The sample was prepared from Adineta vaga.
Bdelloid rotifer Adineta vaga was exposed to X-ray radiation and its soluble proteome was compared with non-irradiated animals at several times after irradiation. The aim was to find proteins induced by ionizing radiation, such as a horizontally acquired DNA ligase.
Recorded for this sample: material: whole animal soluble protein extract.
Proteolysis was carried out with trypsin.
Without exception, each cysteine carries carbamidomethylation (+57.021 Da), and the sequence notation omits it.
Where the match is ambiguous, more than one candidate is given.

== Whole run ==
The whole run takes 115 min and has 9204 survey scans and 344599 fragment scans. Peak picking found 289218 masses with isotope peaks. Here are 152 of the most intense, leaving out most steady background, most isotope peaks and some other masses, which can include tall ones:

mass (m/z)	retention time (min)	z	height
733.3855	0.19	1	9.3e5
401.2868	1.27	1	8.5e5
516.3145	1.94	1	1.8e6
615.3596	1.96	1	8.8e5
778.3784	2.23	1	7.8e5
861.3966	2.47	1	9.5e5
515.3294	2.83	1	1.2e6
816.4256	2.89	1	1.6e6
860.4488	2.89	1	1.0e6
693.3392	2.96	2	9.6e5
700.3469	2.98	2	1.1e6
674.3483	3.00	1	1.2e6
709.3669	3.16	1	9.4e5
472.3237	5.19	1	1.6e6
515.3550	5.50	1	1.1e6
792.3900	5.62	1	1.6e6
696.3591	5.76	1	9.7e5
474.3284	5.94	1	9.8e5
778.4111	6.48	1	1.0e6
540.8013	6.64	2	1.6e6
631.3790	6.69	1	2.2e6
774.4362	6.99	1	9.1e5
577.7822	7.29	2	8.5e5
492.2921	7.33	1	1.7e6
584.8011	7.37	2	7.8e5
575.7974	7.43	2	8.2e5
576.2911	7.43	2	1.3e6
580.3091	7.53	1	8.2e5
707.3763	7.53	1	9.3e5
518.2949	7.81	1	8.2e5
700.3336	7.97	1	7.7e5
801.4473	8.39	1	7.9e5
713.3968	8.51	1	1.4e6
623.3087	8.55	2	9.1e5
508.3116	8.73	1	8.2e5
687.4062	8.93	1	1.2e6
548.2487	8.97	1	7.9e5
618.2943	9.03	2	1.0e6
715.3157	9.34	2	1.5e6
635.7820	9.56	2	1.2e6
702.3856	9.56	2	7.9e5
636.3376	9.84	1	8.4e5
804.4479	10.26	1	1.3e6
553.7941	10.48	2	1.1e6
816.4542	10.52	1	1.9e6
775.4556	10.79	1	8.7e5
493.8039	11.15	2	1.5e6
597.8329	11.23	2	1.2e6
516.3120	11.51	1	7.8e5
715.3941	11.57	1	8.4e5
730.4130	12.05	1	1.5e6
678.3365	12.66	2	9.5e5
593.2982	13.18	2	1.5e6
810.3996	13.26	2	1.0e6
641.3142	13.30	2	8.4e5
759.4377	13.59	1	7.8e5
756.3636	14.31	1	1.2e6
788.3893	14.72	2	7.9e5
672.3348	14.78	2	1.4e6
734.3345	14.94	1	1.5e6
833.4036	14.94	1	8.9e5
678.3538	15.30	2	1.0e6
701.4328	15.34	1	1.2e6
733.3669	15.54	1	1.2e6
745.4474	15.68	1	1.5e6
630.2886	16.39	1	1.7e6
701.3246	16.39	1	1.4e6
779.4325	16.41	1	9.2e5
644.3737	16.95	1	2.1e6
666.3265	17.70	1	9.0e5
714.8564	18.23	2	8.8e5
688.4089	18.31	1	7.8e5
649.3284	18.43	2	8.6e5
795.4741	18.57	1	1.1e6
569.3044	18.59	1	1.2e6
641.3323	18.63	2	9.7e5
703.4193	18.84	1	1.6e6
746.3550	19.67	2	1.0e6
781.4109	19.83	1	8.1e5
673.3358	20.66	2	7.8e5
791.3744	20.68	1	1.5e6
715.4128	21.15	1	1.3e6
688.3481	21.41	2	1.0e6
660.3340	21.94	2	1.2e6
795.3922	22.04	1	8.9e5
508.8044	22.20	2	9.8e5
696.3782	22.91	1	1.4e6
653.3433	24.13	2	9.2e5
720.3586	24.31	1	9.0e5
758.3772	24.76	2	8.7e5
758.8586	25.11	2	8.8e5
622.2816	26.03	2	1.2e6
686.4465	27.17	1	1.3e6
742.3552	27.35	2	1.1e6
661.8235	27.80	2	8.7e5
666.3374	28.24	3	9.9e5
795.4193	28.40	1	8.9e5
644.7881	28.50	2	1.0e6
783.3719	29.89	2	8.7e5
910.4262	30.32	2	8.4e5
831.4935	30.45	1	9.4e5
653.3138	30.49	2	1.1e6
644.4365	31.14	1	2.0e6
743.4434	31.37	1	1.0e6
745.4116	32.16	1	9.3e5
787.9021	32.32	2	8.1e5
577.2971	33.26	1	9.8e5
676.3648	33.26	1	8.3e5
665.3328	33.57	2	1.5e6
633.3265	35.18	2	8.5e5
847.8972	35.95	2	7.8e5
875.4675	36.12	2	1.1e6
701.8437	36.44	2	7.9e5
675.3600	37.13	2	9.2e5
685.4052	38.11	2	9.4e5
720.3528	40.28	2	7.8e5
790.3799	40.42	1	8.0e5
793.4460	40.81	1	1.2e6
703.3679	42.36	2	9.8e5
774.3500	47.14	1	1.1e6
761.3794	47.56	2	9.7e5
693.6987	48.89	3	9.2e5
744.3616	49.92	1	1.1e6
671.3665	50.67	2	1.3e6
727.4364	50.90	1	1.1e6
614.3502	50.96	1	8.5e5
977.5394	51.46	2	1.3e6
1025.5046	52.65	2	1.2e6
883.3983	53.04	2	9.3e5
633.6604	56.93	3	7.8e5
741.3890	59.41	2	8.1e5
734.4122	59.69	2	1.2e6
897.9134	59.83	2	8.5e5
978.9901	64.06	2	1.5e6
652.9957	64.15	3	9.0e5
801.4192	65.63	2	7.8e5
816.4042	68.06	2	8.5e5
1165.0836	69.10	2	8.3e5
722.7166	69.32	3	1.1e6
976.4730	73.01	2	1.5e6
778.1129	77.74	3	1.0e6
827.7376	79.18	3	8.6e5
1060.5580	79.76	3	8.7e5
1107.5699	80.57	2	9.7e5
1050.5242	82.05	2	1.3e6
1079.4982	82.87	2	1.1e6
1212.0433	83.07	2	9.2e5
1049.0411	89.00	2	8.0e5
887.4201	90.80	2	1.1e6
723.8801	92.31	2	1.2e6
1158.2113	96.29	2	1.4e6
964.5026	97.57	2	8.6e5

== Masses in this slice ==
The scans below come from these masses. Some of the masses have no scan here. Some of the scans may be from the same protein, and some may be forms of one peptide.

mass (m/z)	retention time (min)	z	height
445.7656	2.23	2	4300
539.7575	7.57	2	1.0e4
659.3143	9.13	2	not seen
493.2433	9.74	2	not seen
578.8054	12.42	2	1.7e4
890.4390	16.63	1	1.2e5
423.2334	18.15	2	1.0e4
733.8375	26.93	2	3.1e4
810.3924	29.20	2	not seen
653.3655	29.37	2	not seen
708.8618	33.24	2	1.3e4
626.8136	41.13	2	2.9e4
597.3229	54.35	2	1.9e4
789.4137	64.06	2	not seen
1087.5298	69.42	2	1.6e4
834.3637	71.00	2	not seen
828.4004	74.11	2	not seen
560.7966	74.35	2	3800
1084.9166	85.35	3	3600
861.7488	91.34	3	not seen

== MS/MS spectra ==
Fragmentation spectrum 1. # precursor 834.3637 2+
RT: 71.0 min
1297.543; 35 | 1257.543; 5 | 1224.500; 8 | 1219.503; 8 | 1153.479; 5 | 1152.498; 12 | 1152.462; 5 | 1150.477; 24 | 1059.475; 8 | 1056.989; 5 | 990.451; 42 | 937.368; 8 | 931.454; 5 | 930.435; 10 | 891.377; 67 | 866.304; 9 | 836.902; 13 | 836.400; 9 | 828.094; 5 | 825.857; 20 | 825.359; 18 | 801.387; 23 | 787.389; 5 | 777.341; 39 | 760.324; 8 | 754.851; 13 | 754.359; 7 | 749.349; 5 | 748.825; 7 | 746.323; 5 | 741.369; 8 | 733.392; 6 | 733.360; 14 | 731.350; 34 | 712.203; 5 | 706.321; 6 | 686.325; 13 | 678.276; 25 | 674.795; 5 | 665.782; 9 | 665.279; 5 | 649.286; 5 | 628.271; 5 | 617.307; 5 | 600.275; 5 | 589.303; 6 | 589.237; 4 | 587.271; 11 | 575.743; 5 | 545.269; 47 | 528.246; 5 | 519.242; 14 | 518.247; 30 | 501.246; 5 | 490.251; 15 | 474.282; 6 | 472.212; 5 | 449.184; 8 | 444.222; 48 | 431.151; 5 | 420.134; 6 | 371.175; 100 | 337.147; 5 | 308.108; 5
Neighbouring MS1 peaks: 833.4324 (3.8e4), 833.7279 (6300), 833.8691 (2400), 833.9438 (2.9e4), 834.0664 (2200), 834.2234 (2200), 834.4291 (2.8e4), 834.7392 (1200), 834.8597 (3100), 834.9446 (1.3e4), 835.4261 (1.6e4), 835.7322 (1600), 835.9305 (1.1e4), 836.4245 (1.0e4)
Suggested sequence: CPIFCVCWTPDGR
Confidence: very strong
Peak annotations:
- b3+, 371.175
- y7+, 891.377
- y4+, 444.222
- y5+, 545.269
- y8+, 990.451
- b6+, 777.341
- y10+, 1297.543
- y6+, 731.350
- b4+, 518.247
- b5+, 678.276
- y9+, 1150.477
- p-NH3++, 825.857
- p-H2O++, 825.359
- a4+, 490.251
- b9+, 1224.500
- b7+, 937.368
- y12++, 754.359
- int(CVC), 420.134
- y5-NH3+, 528.246
- int(FC), 308.108
- a6+, 749.349
- y10++, 649.286
- y9++, 575.743

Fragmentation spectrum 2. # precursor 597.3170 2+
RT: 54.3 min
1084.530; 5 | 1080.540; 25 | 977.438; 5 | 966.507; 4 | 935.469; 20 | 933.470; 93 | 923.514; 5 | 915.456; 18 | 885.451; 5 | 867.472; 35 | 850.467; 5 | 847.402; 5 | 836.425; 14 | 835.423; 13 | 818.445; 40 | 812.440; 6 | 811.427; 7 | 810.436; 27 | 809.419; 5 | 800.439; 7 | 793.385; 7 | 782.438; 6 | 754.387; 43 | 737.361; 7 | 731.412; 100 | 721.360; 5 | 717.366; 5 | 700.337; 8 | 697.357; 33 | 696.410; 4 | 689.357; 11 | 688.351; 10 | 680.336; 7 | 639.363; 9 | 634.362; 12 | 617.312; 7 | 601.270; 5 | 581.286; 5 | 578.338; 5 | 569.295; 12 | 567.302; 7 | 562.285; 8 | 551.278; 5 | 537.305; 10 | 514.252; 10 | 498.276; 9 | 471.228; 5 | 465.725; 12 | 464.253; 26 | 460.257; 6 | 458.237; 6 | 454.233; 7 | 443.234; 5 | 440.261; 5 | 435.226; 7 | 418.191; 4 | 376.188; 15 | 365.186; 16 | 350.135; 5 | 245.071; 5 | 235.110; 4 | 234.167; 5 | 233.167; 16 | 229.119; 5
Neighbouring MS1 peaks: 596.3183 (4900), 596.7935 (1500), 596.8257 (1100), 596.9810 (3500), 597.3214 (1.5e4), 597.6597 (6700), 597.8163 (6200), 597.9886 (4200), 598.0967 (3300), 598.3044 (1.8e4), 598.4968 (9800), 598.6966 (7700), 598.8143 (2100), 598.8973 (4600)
Suggested sequence: LFDSPGIVMSK
Confidence: very strong
Peak annotations:
- y7+, 731.412
- y9+, 933.470
- y8+, 818.445
- y4+, 464.253
- y10+, 1080.540
- y9-H2O+, 915.456
- a2+, 233.167
- y3+, 365.186
- b3+, 376.188
- y6+, 634.362
- int(PGIVM), 498.276
- y8-H2O+, 800.439
- b8-H2O+, 811.427
- y9-H2O++, 458.237
- int(FDS), 350.135
Probable second peptide in the scan: DLKPENILLDAQGHVK, 3+, precursor 597.33. Ions: b2+ 229.119, y4+ 440.261, b6+ 697.357, y7+ 754.387, b7+ 810.436, y8+ 867.472, b8+ 923.514

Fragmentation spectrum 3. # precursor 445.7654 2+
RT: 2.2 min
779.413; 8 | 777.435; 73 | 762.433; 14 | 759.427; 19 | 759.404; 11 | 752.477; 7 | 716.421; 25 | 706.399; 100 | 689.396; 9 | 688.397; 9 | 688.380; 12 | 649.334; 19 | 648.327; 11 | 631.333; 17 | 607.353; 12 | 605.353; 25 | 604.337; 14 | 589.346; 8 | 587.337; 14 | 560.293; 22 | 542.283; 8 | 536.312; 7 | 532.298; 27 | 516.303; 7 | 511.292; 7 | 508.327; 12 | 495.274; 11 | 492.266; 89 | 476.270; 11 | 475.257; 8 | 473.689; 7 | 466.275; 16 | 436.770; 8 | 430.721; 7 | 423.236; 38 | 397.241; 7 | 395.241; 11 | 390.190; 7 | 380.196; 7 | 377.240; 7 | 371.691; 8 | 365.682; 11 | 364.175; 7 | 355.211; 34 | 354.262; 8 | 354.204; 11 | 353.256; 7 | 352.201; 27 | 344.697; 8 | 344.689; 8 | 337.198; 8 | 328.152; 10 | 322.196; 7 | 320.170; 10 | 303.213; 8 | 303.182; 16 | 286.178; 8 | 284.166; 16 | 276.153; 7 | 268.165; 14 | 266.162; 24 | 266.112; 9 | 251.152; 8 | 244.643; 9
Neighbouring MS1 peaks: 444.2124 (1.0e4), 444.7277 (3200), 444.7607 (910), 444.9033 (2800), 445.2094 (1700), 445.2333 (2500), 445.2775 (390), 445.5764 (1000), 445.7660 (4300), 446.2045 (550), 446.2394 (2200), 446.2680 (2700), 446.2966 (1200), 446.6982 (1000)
Suggested sequence: LATLHAHK
Confidence: very strong
Peak annotations:
- y6+, 706.399
- y4+, 492.266
- y7+, 777.435
- int(ATLH), 423.236
- y3+, 355.211
- y5+, 605.353
- y2-H2O+, 266.162
- y7-H2O+, 759.427
- y5++, 303.182
- b3-H2O+, 268.165
- a5+, 508.327
- b6+, 607.353
- y6-H2O+, 688.397
- b6-H2O+, 589.346
- b3+, 286.178
- y3-H2O+, 337.198
- y6-H2O++, 344.697
- int(LH), 251.152
- b5+, 536.312

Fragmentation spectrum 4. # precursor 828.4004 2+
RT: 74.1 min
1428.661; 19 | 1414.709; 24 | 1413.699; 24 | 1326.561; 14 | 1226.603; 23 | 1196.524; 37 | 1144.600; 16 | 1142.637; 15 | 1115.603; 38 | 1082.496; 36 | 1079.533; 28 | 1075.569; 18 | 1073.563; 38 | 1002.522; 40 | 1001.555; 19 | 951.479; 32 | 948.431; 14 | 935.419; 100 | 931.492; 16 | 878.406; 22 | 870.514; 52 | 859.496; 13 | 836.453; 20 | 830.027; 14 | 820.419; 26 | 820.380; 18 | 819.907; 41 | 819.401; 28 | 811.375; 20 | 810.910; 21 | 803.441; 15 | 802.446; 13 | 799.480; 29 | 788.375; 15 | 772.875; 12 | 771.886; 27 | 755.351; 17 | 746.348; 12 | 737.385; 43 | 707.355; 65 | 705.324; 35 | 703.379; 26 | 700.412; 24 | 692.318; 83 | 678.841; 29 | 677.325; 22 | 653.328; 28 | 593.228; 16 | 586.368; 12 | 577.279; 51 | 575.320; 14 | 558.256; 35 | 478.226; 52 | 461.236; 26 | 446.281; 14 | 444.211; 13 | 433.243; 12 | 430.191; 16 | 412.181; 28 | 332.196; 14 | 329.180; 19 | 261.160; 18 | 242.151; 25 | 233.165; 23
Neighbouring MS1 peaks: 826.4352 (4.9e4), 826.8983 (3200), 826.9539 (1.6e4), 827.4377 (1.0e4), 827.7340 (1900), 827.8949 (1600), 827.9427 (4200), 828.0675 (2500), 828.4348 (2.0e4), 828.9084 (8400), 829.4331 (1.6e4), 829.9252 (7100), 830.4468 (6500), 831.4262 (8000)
Suggested sequence: NLSDFQDVNEFLSK
Confidence: strong
Peak annotations:
- y6+, 737.385
- p-H2O++ M+1, 819.907
- b6+, 705.324
- y8+, 951.479
- p-H2O++, 819.401
- y9+, 1079.533
- b4-H2O+, 412.181
- y10+, 1226.603
- a6+, 677.325
- y7+, 836.453
- y12+, 1428.661
- b4+, 430.191

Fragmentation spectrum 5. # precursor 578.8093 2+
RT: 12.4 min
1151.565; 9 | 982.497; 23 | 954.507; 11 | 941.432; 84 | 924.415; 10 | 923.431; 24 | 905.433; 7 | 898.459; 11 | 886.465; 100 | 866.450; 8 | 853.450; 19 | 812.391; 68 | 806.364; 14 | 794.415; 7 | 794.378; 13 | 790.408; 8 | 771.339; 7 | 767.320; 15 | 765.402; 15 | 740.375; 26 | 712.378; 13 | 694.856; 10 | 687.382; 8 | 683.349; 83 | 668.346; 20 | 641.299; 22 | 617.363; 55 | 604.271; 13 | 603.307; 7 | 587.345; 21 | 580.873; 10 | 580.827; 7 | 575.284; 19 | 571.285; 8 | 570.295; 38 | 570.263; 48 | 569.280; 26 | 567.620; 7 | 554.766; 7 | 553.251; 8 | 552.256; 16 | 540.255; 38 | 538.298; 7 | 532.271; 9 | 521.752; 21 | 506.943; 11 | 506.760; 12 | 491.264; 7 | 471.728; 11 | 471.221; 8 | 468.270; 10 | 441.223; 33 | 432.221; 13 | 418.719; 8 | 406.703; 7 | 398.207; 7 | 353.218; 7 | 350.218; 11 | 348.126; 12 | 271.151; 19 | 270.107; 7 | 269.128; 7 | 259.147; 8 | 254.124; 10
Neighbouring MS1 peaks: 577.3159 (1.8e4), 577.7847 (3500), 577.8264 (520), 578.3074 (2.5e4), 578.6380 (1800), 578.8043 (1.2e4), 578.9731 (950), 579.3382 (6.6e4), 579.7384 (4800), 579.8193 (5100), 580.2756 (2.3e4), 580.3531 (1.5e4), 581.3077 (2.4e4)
Suggested sequence: NRPGDTVLER
Confidence: very strong
Peak annotations:
- y8+, 886.465
- y5+, 617.363
- b5+, 540.255
- p-NH3++, 570.295
- b7+, 740.375
- b9+, 982.497
- b6+, 641.299
- b8+, 853.450
- b2+, 271.151
- a7+, 712.378
- a9+, 954.507
- b2-NH3+, 254.124
- b8-NH3++, 418.719
- int(PGD), 270.107

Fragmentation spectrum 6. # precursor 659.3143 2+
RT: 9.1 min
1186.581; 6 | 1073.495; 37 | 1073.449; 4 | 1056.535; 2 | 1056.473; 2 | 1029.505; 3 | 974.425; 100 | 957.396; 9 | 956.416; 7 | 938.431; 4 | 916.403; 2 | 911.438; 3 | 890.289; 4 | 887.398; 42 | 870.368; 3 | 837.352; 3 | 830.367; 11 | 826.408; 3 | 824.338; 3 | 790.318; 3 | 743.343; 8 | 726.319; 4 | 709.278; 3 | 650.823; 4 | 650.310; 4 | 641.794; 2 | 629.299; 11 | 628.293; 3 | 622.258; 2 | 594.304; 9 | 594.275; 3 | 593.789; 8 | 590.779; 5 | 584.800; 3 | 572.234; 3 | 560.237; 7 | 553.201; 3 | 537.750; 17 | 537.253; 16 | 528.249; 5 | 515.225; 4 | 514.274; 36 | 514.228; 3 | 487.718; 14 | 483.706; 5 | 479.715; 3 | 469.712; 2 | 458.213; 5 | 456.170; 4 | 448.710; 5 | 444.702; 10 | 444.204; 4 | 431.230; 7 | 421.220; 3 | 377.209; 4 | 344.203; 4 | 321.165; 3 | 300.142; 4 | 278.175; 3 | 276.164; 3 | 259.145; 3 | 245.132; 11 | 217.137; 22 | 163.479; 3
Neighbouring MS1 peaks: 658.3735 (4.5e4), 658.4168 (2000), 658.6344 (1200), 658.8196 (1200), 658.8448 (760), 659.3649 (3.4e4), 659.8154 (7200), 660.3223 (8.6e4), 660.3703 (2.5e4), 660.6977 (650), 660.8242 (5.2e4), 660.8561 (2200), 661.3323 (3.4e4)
Suggested sequence: MLVSGSNDHTTR
Confidence: very strong
Peak annotations:
- y9+, 974.425
- y8+, 887.398
- y10+, 1073.495
- y4+, 514.274
- a2+, 217.137
- y10++ M+1, 537.750
- y10++, 537.253
- y9++, 487.718
- b2+, 245.132
- y7+, 830.367
- y5+, 629.299
- y9-NH3+, 957.396
- y6+, 743.343
- y11++, 593.789
- y9-H2O+, 956.416
- b4+, 431.230
- y11+, 1186.581
- y10-H2O++, 528.249
- p-H2O++, 650.310
- y6-NH3+, 726.319
- y3+, 377.209
- b3+, 344.203
- y8++, 444.204
- y2-NH3+, 259.145
- y11-H2O++, 584.800
- y2+, 276.164
- y8-NH3+, 870.368
- y10-NH3+, 1056.473

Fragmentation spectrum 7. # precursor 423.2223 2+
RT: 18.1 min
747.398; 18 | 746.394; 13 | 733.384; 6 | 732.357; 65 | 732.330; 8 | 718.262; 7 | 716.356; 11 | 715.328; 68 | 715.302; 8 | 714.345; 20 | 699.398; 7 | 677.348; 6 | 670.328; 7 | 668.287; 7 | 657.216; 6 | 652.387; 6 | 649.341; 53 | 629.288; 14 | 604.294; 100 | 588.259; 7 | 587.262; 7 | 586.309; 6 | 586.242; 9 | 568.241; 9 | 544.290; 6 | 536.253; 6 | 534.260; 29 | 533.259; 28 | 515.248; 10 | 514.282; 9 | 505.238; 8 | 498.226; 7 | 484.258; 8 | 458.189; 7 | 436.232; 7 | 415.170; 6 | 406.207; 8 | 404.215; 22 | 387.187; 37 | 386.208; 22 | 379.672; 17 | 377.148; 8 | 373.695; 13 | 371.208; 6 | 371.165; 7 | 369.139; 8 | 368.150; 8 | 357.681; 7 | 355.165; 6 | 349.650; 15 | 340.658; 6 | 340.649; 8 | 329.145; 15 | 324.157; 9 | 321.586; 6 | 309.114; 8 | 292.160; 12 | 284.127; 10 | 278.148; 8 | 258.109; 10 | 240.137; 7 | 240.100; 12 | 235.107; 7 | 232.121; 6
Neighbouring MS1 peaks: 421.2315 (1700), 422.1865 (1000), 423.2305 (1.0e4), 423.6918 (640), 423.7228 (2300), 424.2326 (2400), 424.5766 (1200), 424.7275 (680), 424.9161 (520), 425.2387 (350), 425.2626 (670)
Suggested sequence: not identified

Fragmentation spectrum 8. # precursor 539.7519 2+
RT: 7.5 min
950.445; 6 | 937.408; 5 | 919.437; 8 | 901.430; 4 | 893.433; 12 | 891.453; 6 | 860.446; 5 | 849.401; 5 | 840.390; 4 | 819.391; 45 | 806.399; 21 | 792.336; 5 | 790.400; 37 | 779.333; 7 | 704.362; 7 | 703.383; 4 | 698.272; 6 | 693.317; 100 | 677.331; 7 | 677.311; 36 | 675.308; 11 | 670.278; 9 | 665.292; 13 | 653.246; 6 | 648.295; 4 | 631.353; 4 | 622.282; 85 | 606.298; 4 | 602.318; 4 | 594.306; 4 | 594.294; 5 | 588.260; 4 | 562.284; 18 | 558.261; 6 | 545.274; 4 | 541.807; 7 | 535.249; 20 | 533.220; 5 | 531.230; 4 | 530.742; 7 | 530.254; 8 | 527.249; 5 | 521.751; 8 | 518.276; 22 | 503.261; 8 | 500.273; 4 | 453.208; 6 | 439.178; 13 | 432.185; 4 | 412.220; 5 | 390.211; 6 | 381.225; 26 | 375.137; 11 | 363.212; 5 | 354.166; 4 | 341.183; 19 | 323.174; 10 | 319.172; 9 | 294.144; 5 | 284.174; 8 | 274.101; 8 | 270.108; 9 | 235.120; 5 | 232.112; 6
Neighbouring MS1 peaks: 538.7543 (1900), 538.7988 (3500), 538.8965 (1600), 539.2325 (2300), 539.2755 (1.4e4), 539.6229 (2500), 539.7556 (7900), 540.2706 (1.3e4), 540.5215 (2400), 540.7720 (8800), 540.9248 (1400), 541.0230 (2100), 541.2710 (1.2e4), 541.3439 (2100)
Suggested sequence: CVDWHPHK
Confidence: moderate
Peak annotations:
- y6+, 819.391
- y3+, 381.225
- b3+, 375.137
- a5+, 670.278
- y2+, 284.174
- p-H2O++, 530.742
- y5+, 704.362
- b5+, 698.272
- a2+, 232.112
- y3-H2O+, 363.212
- y7-NH3+, 901.430
- y4-H2O+, 500.273
- p-NH3++, 531.230

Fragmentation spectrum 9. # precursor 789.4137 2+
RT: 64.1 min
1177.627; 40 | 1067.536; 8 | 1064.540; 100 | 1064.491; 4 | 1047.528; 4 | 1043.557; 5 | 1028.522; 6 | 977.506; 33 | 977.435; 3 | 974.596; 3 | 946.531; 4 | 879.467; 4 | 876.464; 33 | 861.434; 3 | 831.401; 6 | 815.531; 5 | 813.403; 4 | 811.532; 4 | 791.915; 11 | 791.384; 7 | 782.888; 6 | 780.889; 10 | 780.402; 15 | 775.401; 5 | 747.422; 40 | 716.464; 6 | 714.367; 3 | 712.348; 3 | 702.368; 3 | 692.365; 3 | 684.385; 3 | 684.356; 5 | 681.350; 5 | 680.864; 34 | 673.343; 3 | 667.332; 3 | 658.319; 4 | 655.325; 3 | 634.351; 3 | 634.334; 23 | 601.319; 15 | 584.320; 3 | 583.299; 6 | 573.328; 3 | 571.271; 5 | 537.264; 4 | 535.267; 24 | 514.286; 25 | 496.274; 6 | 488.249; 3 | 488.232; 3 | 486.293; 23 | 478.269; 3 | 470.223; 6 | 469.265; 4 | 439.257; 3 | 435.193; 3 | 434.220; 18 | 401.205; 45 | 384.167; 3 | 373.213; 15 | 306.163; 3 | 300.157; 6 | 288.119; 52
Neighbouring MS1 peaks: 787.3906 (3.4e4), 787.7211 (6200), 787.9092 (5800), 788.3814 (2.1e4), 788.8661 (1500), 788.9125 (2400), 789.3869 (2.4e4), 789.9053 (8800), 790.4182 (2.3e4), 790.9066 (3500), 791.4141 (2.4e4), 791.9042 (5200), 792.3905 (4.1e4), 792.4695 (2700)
Suggested sequence: TGEILSTELVT[Formyl]QMK
Confidence: strong
Peak annotations:
- y9+, 1064.540
- b3+, 288.119
- b4+, 401.205
- y6+, 747.422
- y10+, 1177.627
- y7+, 876.464
- y8+, 977.506
- b5+, 514.286
- y4+, 535.267
- y5+, 634.334
- a5+, 486.293
- p-H2O++, 780.402
- b6+, 601.319
- a4+, 373.213
- p-NH3++, 780.889
- b8+, 831.401
- b6-H2O+, 583.299
- b5-H2O+, 496.274
- int(GEI), 300.157
- b10+, 1043.557
- b7-H2O+, 684.356
- b8-H2O+, 813.403
- y9-NH3+, 1047.528
- a6+, 573.328
- b7+, 702.368

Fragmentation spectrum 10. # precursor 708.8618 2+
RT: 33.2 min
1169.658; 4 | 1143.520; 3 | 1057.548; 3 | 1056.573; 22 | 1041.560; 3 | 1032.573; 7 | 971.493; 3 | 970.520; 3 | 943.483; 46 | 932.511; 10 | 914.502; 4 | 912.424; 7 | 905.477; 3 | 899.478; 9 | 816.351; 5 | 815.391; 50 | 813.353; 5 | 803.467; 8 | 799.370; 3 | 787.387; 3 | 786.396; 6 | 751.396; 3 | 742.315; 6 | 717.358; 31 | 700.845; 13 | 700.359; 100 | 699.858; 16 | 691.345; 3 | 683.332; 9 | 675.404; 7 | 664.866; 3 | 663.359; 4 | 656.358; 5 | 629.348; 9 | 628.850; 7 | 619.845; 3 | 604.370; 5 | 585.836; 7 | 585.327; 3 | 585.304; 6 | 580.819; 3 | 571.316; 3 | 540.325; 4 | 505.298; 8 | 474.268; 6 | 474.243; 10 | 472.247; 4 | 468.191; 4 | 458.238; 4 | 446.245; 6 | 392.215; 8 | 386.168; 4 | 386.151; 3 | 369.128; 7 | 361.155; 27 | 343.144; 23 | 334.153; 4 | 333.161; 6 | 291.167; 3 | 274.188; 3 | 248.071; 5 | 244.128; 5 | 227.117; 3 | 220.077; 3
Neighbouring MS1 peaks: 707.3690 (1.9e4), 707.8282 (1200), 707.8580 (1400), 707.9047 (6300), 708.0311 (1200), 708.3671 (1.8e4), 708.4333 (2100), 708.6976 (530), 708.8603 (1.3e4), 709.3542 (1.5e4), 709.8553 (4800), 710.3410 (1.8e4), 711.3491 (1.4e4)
Suggested sequence: CPQVEQAVLTSGK
Confidence: very strong
Peak annotations:
- p-NH3++, 700.359
- p-H2O++, 699.858
- y9+, 932.511
- y12++ M+1, 629.348
- y5+, 505.298
- y4+, 392.215
- y8+, 803.467
- y7+, 675.404
- y12++, 628.850
- b8+, 912.424
- b3-NH3+, 369.128
- b6+, 742.315
- b7+, 813.353
- y6+, 604.370
- b4-NH3+, 468.191
- y9-NH3++, 458.238
- y9-H2O+, 914.502
- y3+, 291.167
- b3+, 386.151
- y11-H2O++, 571.316
- y12-H2O++, 619.845

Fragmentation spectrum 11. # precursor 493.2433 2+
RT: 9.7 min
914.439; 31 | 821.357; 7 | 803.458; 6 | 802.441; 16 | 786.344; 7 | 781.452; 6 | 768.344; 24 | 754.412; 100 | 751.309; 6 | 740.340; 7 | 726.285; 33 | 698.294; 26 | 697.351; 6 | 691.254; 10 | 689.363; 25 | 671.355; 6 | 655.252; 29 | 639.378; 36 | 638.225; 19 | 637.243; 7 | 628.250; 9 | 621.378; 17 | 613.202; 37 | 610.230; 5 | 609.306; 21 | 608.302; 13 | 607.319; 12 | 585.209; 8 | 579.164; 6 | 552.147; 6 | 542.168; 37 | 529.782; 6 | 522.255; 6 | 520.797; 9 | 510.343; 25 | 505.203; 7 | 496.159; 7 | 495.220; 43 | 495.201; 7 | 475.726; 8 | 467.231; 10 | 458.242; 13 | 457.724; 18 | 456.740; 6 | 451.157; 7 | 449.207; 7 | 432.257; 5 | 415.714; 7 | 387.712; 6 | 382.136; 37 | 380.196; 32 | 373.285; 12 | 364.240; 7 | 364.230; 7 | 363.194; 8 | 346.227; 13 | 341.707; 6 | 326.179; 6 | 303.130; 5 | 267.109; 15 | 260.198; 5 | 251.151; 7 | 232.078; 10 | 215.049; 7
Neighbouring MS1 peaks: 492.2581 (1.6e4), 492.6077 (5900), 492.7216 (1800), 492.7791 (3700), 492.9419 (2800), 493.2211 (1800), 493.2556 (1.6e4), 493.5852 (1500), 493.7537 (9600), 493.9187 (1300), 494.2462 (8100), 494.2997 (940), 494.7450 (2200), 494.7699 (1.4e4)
Suggested sequence: ACDEHLLK
Confidence: very strong
Peak annotations:
- y6+, 754.412
- int(DEHL), 495.220
- int(DEH), 382.136
- b5+, 613.202
- int(CDEH), 542.168
- y5+, 639.378
- b6+, 726.285
- int(EHL), 380.196
- y7+, 914.439
- a6+, 698.294
- y4+, 510.343
- y7++, 457.724
- y5-H2O+, 621.378
- y3+, 373.285
- b2+, 232.078
- a5+, 585.209
- y7-NH3++, 449.207
- b7-H2O+, 821.357
- y2+, 260.198

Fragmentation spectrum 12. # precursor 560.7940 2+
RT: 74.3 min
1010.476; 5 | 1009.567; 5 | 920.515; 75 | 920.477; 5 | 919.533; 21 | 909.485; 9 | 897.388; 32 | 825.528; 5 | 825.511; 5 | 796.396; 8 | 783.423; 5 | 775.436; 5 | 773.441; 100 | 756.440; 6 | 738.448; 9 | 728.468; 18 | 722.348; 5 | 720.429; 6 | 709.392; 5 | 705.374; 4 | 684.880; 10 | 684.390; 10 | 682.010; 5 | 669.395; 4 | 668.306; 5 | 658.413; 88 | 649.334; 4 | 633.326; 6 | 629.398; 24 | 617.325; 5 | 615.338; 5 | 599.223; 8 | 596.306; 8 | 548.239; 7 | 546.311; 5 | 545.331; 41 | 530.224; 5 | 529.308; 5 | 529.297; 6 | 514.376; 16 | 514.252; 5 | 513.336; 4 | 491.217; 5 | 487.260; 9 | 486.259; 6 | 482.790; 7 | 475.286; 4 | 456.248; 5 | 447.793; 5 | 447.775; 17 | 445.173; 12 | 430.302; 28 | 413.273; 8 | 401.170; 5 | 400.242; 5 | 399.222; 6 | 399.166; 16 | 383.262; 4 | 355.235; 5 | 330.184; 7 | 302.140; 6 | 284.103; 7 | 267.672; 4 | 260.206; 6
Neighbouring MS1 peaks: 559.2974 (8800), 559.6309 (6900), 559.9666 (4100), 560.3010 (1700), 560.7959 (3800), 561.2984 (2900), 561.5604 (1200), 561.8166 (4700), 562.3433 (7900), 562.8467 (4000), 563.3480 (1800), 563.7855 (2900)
Suggested sequence: EAFDIDGLLK
Confidence: strong
Peak annotations:
- y7+, 773.441
- y6+, 658.413
- y8+, 920.515
- y5+, 545.331
- y4+, 430.302
- b4-H2O+, 445.173
- y4-NH3+, 413.273
- int(IDGL), 399.222
- int(FDID), 491.217

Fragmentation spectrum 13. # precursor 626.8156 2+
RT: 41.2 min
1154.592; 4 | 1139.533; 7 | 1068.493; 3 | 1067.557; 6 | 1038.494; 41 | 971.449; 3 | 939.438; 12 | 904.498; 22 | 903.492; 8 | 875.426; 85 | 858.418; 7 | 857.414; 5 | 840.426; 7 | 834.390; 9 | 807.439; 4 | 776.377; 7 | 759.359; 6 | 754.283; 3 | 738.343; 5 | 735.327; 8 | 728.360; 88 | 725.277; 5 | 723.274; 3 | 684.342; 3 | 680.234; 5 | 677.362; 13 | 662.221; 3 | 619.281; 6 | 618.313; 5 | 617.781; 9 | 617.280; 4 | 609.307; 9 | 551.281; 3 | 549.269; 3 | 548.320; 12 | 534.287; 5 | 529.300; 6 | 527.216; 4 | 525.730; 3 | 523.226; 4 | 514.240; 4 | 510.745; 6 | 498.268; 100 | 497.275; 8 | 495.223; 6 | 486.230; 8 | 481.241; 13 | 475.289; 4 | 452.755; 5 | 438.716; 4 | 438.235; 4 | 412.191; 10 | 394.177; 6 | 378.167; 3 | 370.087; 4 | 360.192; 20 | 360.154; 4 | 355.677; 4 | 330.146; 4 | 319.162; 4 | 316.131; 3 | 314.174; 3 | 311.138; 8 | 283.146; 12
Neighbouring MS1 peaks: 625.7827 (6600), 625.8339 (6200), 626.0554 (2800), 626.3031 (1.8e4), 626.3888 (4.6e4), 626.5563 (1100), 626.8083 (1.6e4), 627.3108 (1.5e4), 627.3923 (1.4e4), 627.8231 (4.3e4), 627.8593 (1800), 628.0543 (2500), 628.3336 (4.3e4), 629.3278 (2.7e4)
Suggested sequence: LTYFTEPPER
Confidence: very strong
Peak annotations:
- y4+, 498.268
- y6+, 728.360
- y7+, 875.426
- y8+, 1038.494
- b3-H2O+, 360.192
- y4-NH3+, 481.241
- int(YF-CO), 283.146
- int(TYF), 412.191
- y5-H2O+, 609.307
- int(YF), 311.138
- y9+, 1139.533
- y8-H2O++, 510.745
- int(TYF-H2O), 394.177
- y7-H2O+, 857.414
- int(FTE-H2O), 360.154
- y6-H2O++, 355.677
- int(FTE), 378.167

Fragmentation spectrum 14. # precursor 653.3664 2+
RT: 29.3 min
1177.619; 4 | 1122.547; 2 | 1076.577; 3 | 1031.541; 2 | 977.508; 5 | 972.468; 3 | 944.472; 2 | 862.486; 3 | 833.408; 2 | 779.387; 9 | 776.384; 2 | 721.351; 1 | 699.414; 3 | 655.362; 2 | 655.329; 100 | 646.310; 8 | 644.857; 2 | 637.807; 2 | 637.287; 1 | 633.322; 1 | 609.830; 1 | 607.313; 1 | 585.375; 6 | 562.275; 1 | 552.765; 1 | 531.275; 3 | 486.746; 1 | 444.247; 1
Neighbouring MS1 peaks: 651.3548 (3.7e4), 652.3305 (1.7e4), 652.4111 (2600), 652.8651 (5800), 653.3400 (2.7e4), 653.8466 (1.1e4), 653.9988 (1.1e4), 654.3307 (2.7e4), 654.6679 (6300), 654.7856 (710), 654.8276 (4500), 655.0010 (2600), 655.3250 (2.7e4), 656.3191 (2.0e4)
Suggested sequence: KTVDYNPSIIR
Confidence: very strong
Peak annotations:
- y5+, 585.375
- y8+, 977.508
- y10+, 1177.619
- y9+, 1076.577
- y7+, 862.486
- y6+, 699.414
- p-NH3++, 644.857
- b6+, 721.351
- b4+, 444.247
- b5+, 607.313

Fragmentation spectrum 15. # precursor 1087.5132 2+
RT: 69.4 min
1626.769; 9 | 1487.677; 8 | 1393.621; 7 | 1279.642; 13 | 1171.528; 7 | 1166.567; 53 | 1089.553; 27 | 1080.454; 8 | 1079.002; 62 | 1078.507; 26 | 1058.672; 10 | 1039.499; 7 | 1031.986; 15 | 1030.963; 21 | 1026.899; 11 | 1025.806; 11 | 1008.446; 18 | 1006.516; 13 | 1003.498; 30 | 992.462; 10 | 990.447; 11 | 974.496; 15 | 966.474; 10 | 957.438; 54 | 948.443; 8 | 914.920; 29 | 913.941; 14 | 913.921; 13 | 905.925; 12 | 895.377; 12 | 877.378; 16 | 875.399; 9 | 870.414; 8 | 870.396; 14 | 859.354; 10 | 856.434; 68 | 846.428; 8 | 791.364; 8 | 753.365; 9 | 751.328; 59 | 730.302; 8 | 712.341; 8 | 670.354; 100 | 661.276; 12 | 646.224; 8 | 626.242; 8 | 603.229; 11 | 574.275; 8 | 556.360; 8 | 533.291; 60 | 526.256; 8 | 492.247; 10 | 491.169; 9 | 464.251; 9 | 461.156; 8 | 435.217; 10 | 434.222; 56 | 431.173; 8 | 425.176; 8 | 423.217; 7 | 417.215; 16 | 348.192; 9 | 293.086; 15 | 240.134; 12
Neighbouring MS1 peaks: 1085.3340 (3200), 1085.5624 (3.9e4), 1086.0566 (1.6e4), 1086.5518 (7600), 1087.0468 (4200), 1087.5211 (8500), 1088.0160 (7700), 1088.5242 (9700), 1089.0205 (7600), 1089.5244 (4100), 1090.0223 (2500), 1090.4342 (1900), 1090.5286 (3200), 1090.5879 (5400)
Suggested sequence: LFSSGGSDGSIYFWHVGTEK
Confidence: very strong
Peak annotations:
- y6+, 670.354
- y7+, 856.434
- p-NH3++, 1079.002
- y5+, 533.291
- b8+, 751.328
- y4+, 434.222
- y18++, 957.438
- y9+, 1166.567
- y8+, 1003.498
- p-H2O++, 1078.507
- y19++, 1030.963
- b11+, 1008.446
- b4-H2O+, 417.215
- b10-H2O+, 877.378
- y16++, 870.396
- y10+, 1279.642
- y17++, 913.921
- b10+, 895.377
- b11-H2O+, 990.447
- b5+, 492.247
- b4+, 435.217
- b3+, 348.192
- a5+, 464.251
- y18-H2O++, 948.443
- y12++, 712.341
- b12+, 1171.528

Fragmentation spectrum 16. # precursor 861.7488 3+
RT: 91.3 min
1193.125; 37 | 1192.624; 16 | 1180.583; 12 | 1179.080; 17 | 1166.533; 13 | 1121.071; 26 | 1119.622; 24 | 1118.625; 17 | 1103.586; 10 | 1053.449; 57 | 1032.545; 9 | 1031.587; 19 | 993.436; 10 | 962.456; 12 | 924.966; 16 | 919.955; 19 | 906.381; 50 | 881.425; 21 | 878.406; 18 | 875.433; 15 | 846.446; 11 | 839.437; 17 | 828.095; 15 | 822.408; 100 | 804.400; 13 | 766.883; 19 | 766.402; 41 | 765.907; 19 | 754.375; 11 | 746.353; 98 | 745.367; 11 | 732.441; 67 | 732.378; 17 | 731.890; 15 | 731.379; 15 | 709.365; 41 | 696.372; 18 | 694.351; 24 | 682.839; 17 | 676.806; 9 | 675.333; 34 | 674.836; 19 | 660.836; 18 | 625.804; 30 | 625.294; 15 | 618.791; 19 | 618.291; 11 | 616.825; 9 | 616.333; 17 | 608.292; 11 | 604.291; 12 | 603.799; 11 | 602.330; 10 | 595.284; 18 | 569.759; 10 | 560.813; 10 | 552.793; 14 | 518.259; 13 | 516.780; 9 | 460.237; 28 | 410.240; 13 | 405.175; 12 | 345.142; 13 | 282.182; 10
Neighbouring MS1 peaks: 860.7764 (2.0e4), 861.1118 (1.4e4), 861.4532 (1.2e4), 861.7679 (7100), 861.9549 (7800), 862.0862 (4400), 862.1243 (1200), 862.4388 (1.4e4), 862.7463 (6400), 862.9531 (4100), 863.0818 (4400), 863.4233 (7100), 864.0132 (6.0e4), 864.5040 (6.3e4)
Suggested sequence: no reliable match

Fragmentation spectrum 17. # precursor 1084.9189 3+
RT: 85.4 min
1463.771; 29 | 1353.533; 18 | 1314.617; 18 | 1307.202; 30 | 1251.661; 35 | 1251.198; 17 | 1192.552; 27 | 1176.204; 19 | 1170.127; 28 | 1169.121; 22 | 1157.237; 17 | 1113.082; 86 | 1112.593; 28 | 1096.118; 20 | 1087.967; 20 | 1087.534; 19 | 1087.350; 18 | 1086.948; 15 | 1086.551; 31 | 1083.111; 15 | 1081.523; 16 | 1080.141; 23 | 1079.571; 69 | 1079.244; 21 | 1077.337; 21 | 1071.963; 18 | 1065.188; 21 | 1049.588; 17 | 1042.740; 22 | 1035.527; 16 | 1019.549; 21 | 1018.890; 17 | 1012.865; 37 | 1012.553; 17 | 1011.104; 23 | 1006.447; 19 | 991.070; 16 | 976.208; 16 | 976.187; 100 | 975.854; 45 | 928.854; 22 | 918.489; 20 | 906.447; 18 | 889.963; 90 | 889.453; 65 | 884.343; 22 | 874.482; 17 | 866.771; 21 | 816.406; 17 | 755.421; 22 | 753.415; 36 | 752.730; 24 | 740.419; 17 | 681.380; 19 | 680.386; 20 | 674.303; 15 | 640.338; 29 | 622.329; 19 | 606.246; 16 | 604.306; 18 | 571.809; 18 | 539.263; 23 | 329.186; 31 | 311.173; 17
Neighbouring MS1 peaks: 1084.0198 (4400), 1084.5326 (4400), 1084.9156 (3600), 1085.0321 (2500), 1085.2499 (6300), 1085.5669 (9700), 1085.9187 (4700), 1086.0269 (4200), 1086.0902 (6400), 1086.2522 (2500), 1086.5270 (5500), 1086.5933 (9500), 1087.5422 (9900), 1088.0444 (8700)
Suggested sequence: SLQPDVLYIPHLVPPHSLLANPVNCVMTK
Confidence: strong
Peak annotations:
- y16++ M+1, 889.963
- p-NH3+++ M+1, 1079.571
- y16++, 889.453
- b7+, 753.415
- b3+, 329.186
- y23++, 1307.202
- b6+, 640.338
- y20++, 1112.593
- y21++, 1169.121
- p-NH3+++, 1079.244
- b20++, 1096.118
- b6-H2O+, 622.329
- b3-H2O+, 311.173
- b9-NH3+, 1012.553
- b23++, 1251.198

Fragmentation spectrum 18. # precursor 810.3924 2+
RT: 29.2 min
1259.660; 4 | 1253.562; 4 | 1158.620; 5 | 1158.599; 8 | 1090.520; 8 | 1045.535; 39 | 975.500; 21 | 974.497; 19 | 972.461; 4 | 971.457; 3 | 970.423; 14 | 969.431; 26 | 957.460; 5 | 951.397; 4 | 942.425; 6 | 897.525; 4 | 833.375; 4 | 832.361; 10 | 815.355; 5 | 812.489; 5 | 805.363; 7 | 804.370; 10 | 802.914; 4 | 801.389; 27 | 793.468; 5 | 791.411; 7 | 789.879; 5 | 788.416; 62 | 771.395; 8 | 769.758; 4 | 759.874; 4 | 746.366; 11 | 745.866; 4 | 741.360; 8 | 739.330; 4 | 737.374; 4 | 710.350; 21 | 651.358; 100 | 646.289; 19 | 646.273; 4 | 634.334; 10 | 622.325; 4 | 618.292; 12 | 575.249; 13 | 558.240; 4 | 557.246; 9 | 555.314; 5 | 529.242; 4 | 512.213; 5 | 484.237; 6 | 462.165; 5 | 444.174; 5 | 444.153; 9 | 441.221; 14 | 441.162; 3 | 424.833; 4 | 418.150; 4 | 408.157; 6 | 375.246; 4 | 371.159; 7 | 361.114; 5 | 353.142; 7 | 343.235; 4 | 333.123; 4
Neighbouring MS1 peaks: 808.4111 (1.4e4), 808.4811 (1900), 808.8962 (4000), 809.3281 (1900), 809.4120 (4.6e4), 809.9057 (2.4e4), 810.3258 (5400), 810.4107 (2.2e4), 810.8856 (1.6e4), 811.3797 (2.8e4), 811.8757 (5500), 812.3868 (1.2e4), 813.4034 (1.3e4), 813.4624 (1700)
Suggested sequence: EACTLAWHPIHER
Confidence: very strong
Peak annotations:
- y5+, 651.358
- y6+, 788.416
- y8+, 1045.535
- p-H2O++, 801.389
- b8+, 969.431
- y11++, 710.350
- y7+ M+1, 975.500
- y7+, 974.497
- b6+, 646.289
- y3+, 441.221
- b5+, 575.249
- a6+, 618.292
- y5-NH3+, 634.334
- a7+, 804.370
- b7+, 832.361
- b4-H2O+, 444.153
- b5-H2O+, 557.246
- y6-NH3+, 771.395
- y9+, 1158.620
- b3+, 361.114
- b4+, 462.165
- y7-NH3+, 957.460
- a3+, 333.123
- y10+, 1259.660
- y12++, 745.866

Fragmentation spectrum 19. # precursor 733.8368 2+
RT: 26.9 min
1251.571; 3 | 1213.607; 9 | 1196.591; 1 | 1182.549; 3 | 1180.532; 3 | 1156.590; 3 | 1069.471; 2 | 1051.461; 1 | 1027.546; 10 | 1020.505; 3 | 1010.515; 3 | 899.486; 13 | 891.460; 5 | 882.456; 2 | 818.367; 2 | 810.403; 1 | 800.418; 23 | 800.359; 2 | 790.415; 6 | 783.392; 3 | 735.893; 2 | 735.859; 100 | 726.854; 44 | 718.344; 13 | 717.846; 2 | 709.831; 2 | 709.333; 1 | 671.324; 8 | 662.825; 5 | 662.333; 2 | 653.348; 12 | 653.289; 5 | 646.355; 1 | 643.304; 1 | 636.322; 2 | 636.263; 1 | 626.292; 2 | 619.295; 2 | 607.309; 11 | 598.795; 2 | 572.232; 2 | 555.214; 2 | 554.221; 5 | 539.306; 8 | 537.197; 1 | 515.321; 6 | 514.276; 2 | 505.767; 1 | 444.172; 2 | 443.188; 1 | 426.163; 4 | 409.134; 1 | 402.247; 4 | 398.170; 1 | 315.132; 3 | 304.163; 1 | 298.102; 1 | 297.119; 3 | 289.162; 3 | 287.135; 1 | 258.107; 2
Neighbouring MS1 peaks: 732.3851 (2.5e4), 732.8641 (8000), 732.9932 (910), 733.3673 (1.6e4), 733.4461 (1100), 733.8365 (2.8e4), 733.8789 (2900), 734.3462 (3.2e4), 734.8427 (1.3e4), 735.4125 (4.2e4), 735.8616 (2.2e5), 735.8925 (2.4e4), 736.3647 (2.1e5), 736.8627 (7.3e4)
Suggested sequence: SQACETGSMPGITK
Confidence: weak
Close rivals: SQACETGSMPGLTK (very weak)
Peak annotations, assuming the first:
- y5+, 515.321
- y8+, 790.415
- y9+, 891.460
- y12+, 1251.571
- y10+, 1020.505
- y11+, 1180.532
- y12++, 626.292
- b3+, 287.135
- y6+, 646.355

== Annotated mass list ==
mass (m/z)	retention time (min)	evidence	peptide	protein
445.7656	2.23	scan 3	LATLHAHK	Pre-mRNA 3' end processing protein WDR33 (A0A813SSB3)
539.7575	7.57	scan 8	CVDWHPHK (uncertain)	Pre-mRNA 3' end processing protein WDR33 (A0A813SSB3), if the peptide is right
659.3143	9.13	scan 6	MLVSGSNDHTTR	Pre-mRNA 3' end processing protein WDR33 (A0A813SSB3)
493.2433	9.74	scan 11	ACDEHLLK	CP-type G domain-containing protein (A0A815DE52)
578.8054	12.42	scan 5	NRPGDTVLER	Pre-mRNA 3' end processing protein WDR33 (A0A813SSB3)
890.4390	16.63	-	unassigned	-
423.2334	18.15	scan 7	unassigned	-
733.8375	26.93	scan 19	SQACETGSMPGITK (I or L uncertain)	CP-type G domain-containing protein (A0A815DE52)
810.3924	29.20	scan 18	EACTLAWHPIHER	Pre-mRNA 3' end processing protein WDR33 (A0A813SSB3)
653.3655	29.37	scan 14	KTVDYNPSIIR	Pre-mRNA 3' end processing protein WDR33 (A0A813SSB3)
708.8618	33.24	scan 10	CPQVEQAVLTSGK	CP-type G domain-containing protein (A0A815DE52)
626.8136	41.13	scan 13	LTYFTEPPER	CP-type G domain-containing protein (A0A815DE52)
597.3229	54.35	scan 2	LFDSPGIVMSK	CP-type G domain-containing protein (A0A815DE52)
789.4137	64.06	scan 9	TGEILSTELVT[Formyl]QMK	CP-type G domain-containing protein (A0A815DE52)
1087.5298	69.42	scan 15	LFSSGGSDGSIYFWHVGTEK	Pre-mRNA 3' end processing protein WDR33 (A0A813SSB3)
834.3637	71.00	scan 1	CPIFCVCWTPDGR	Pre-mRNA 3' end processing protein WDR33 (A0A813SSB3)
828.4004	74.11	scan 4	NLSDFQDVNEFLSK	CP-type G domain-containing protein (A0A815DE52)
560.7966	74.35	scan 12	EAFDIDGLLK	CP-type G domain-containing protein (A0A815DE52)
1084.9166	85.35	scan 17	SLQPDVLYIPHLVPPHSLLANPVNCVMTK	Pre-mRNA 3' end processing protein WDR33 (A0A813SSB3)
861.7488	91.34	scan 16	unassigned	-

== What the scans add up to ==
- Scans 1, 3, 5, 6, 14, 15, 17 and 18: 8 peptides of Pre-mRNA 3' end processing protein WDR33 (EDS130_LOCUS4860, A0A813SSB3, Adineta ricciae). These scans cover residues 61-71, 87-115, 126-138, 287-294, 340-372, 396-407 and 412-421 of its 660 residues. Scan 8 may belong here too.
- Scans 2, 4, 9, 10, 11, 12, 13 and 19: 8 peptides of CP-type G domain-containing protein (IZO911_LOCUS30741, A0A815DE52, Adineta steineri). These scans cover residues 168-180, 235-242, 292-305, 318-328, 370-383 and 415-448 of its 607 residues.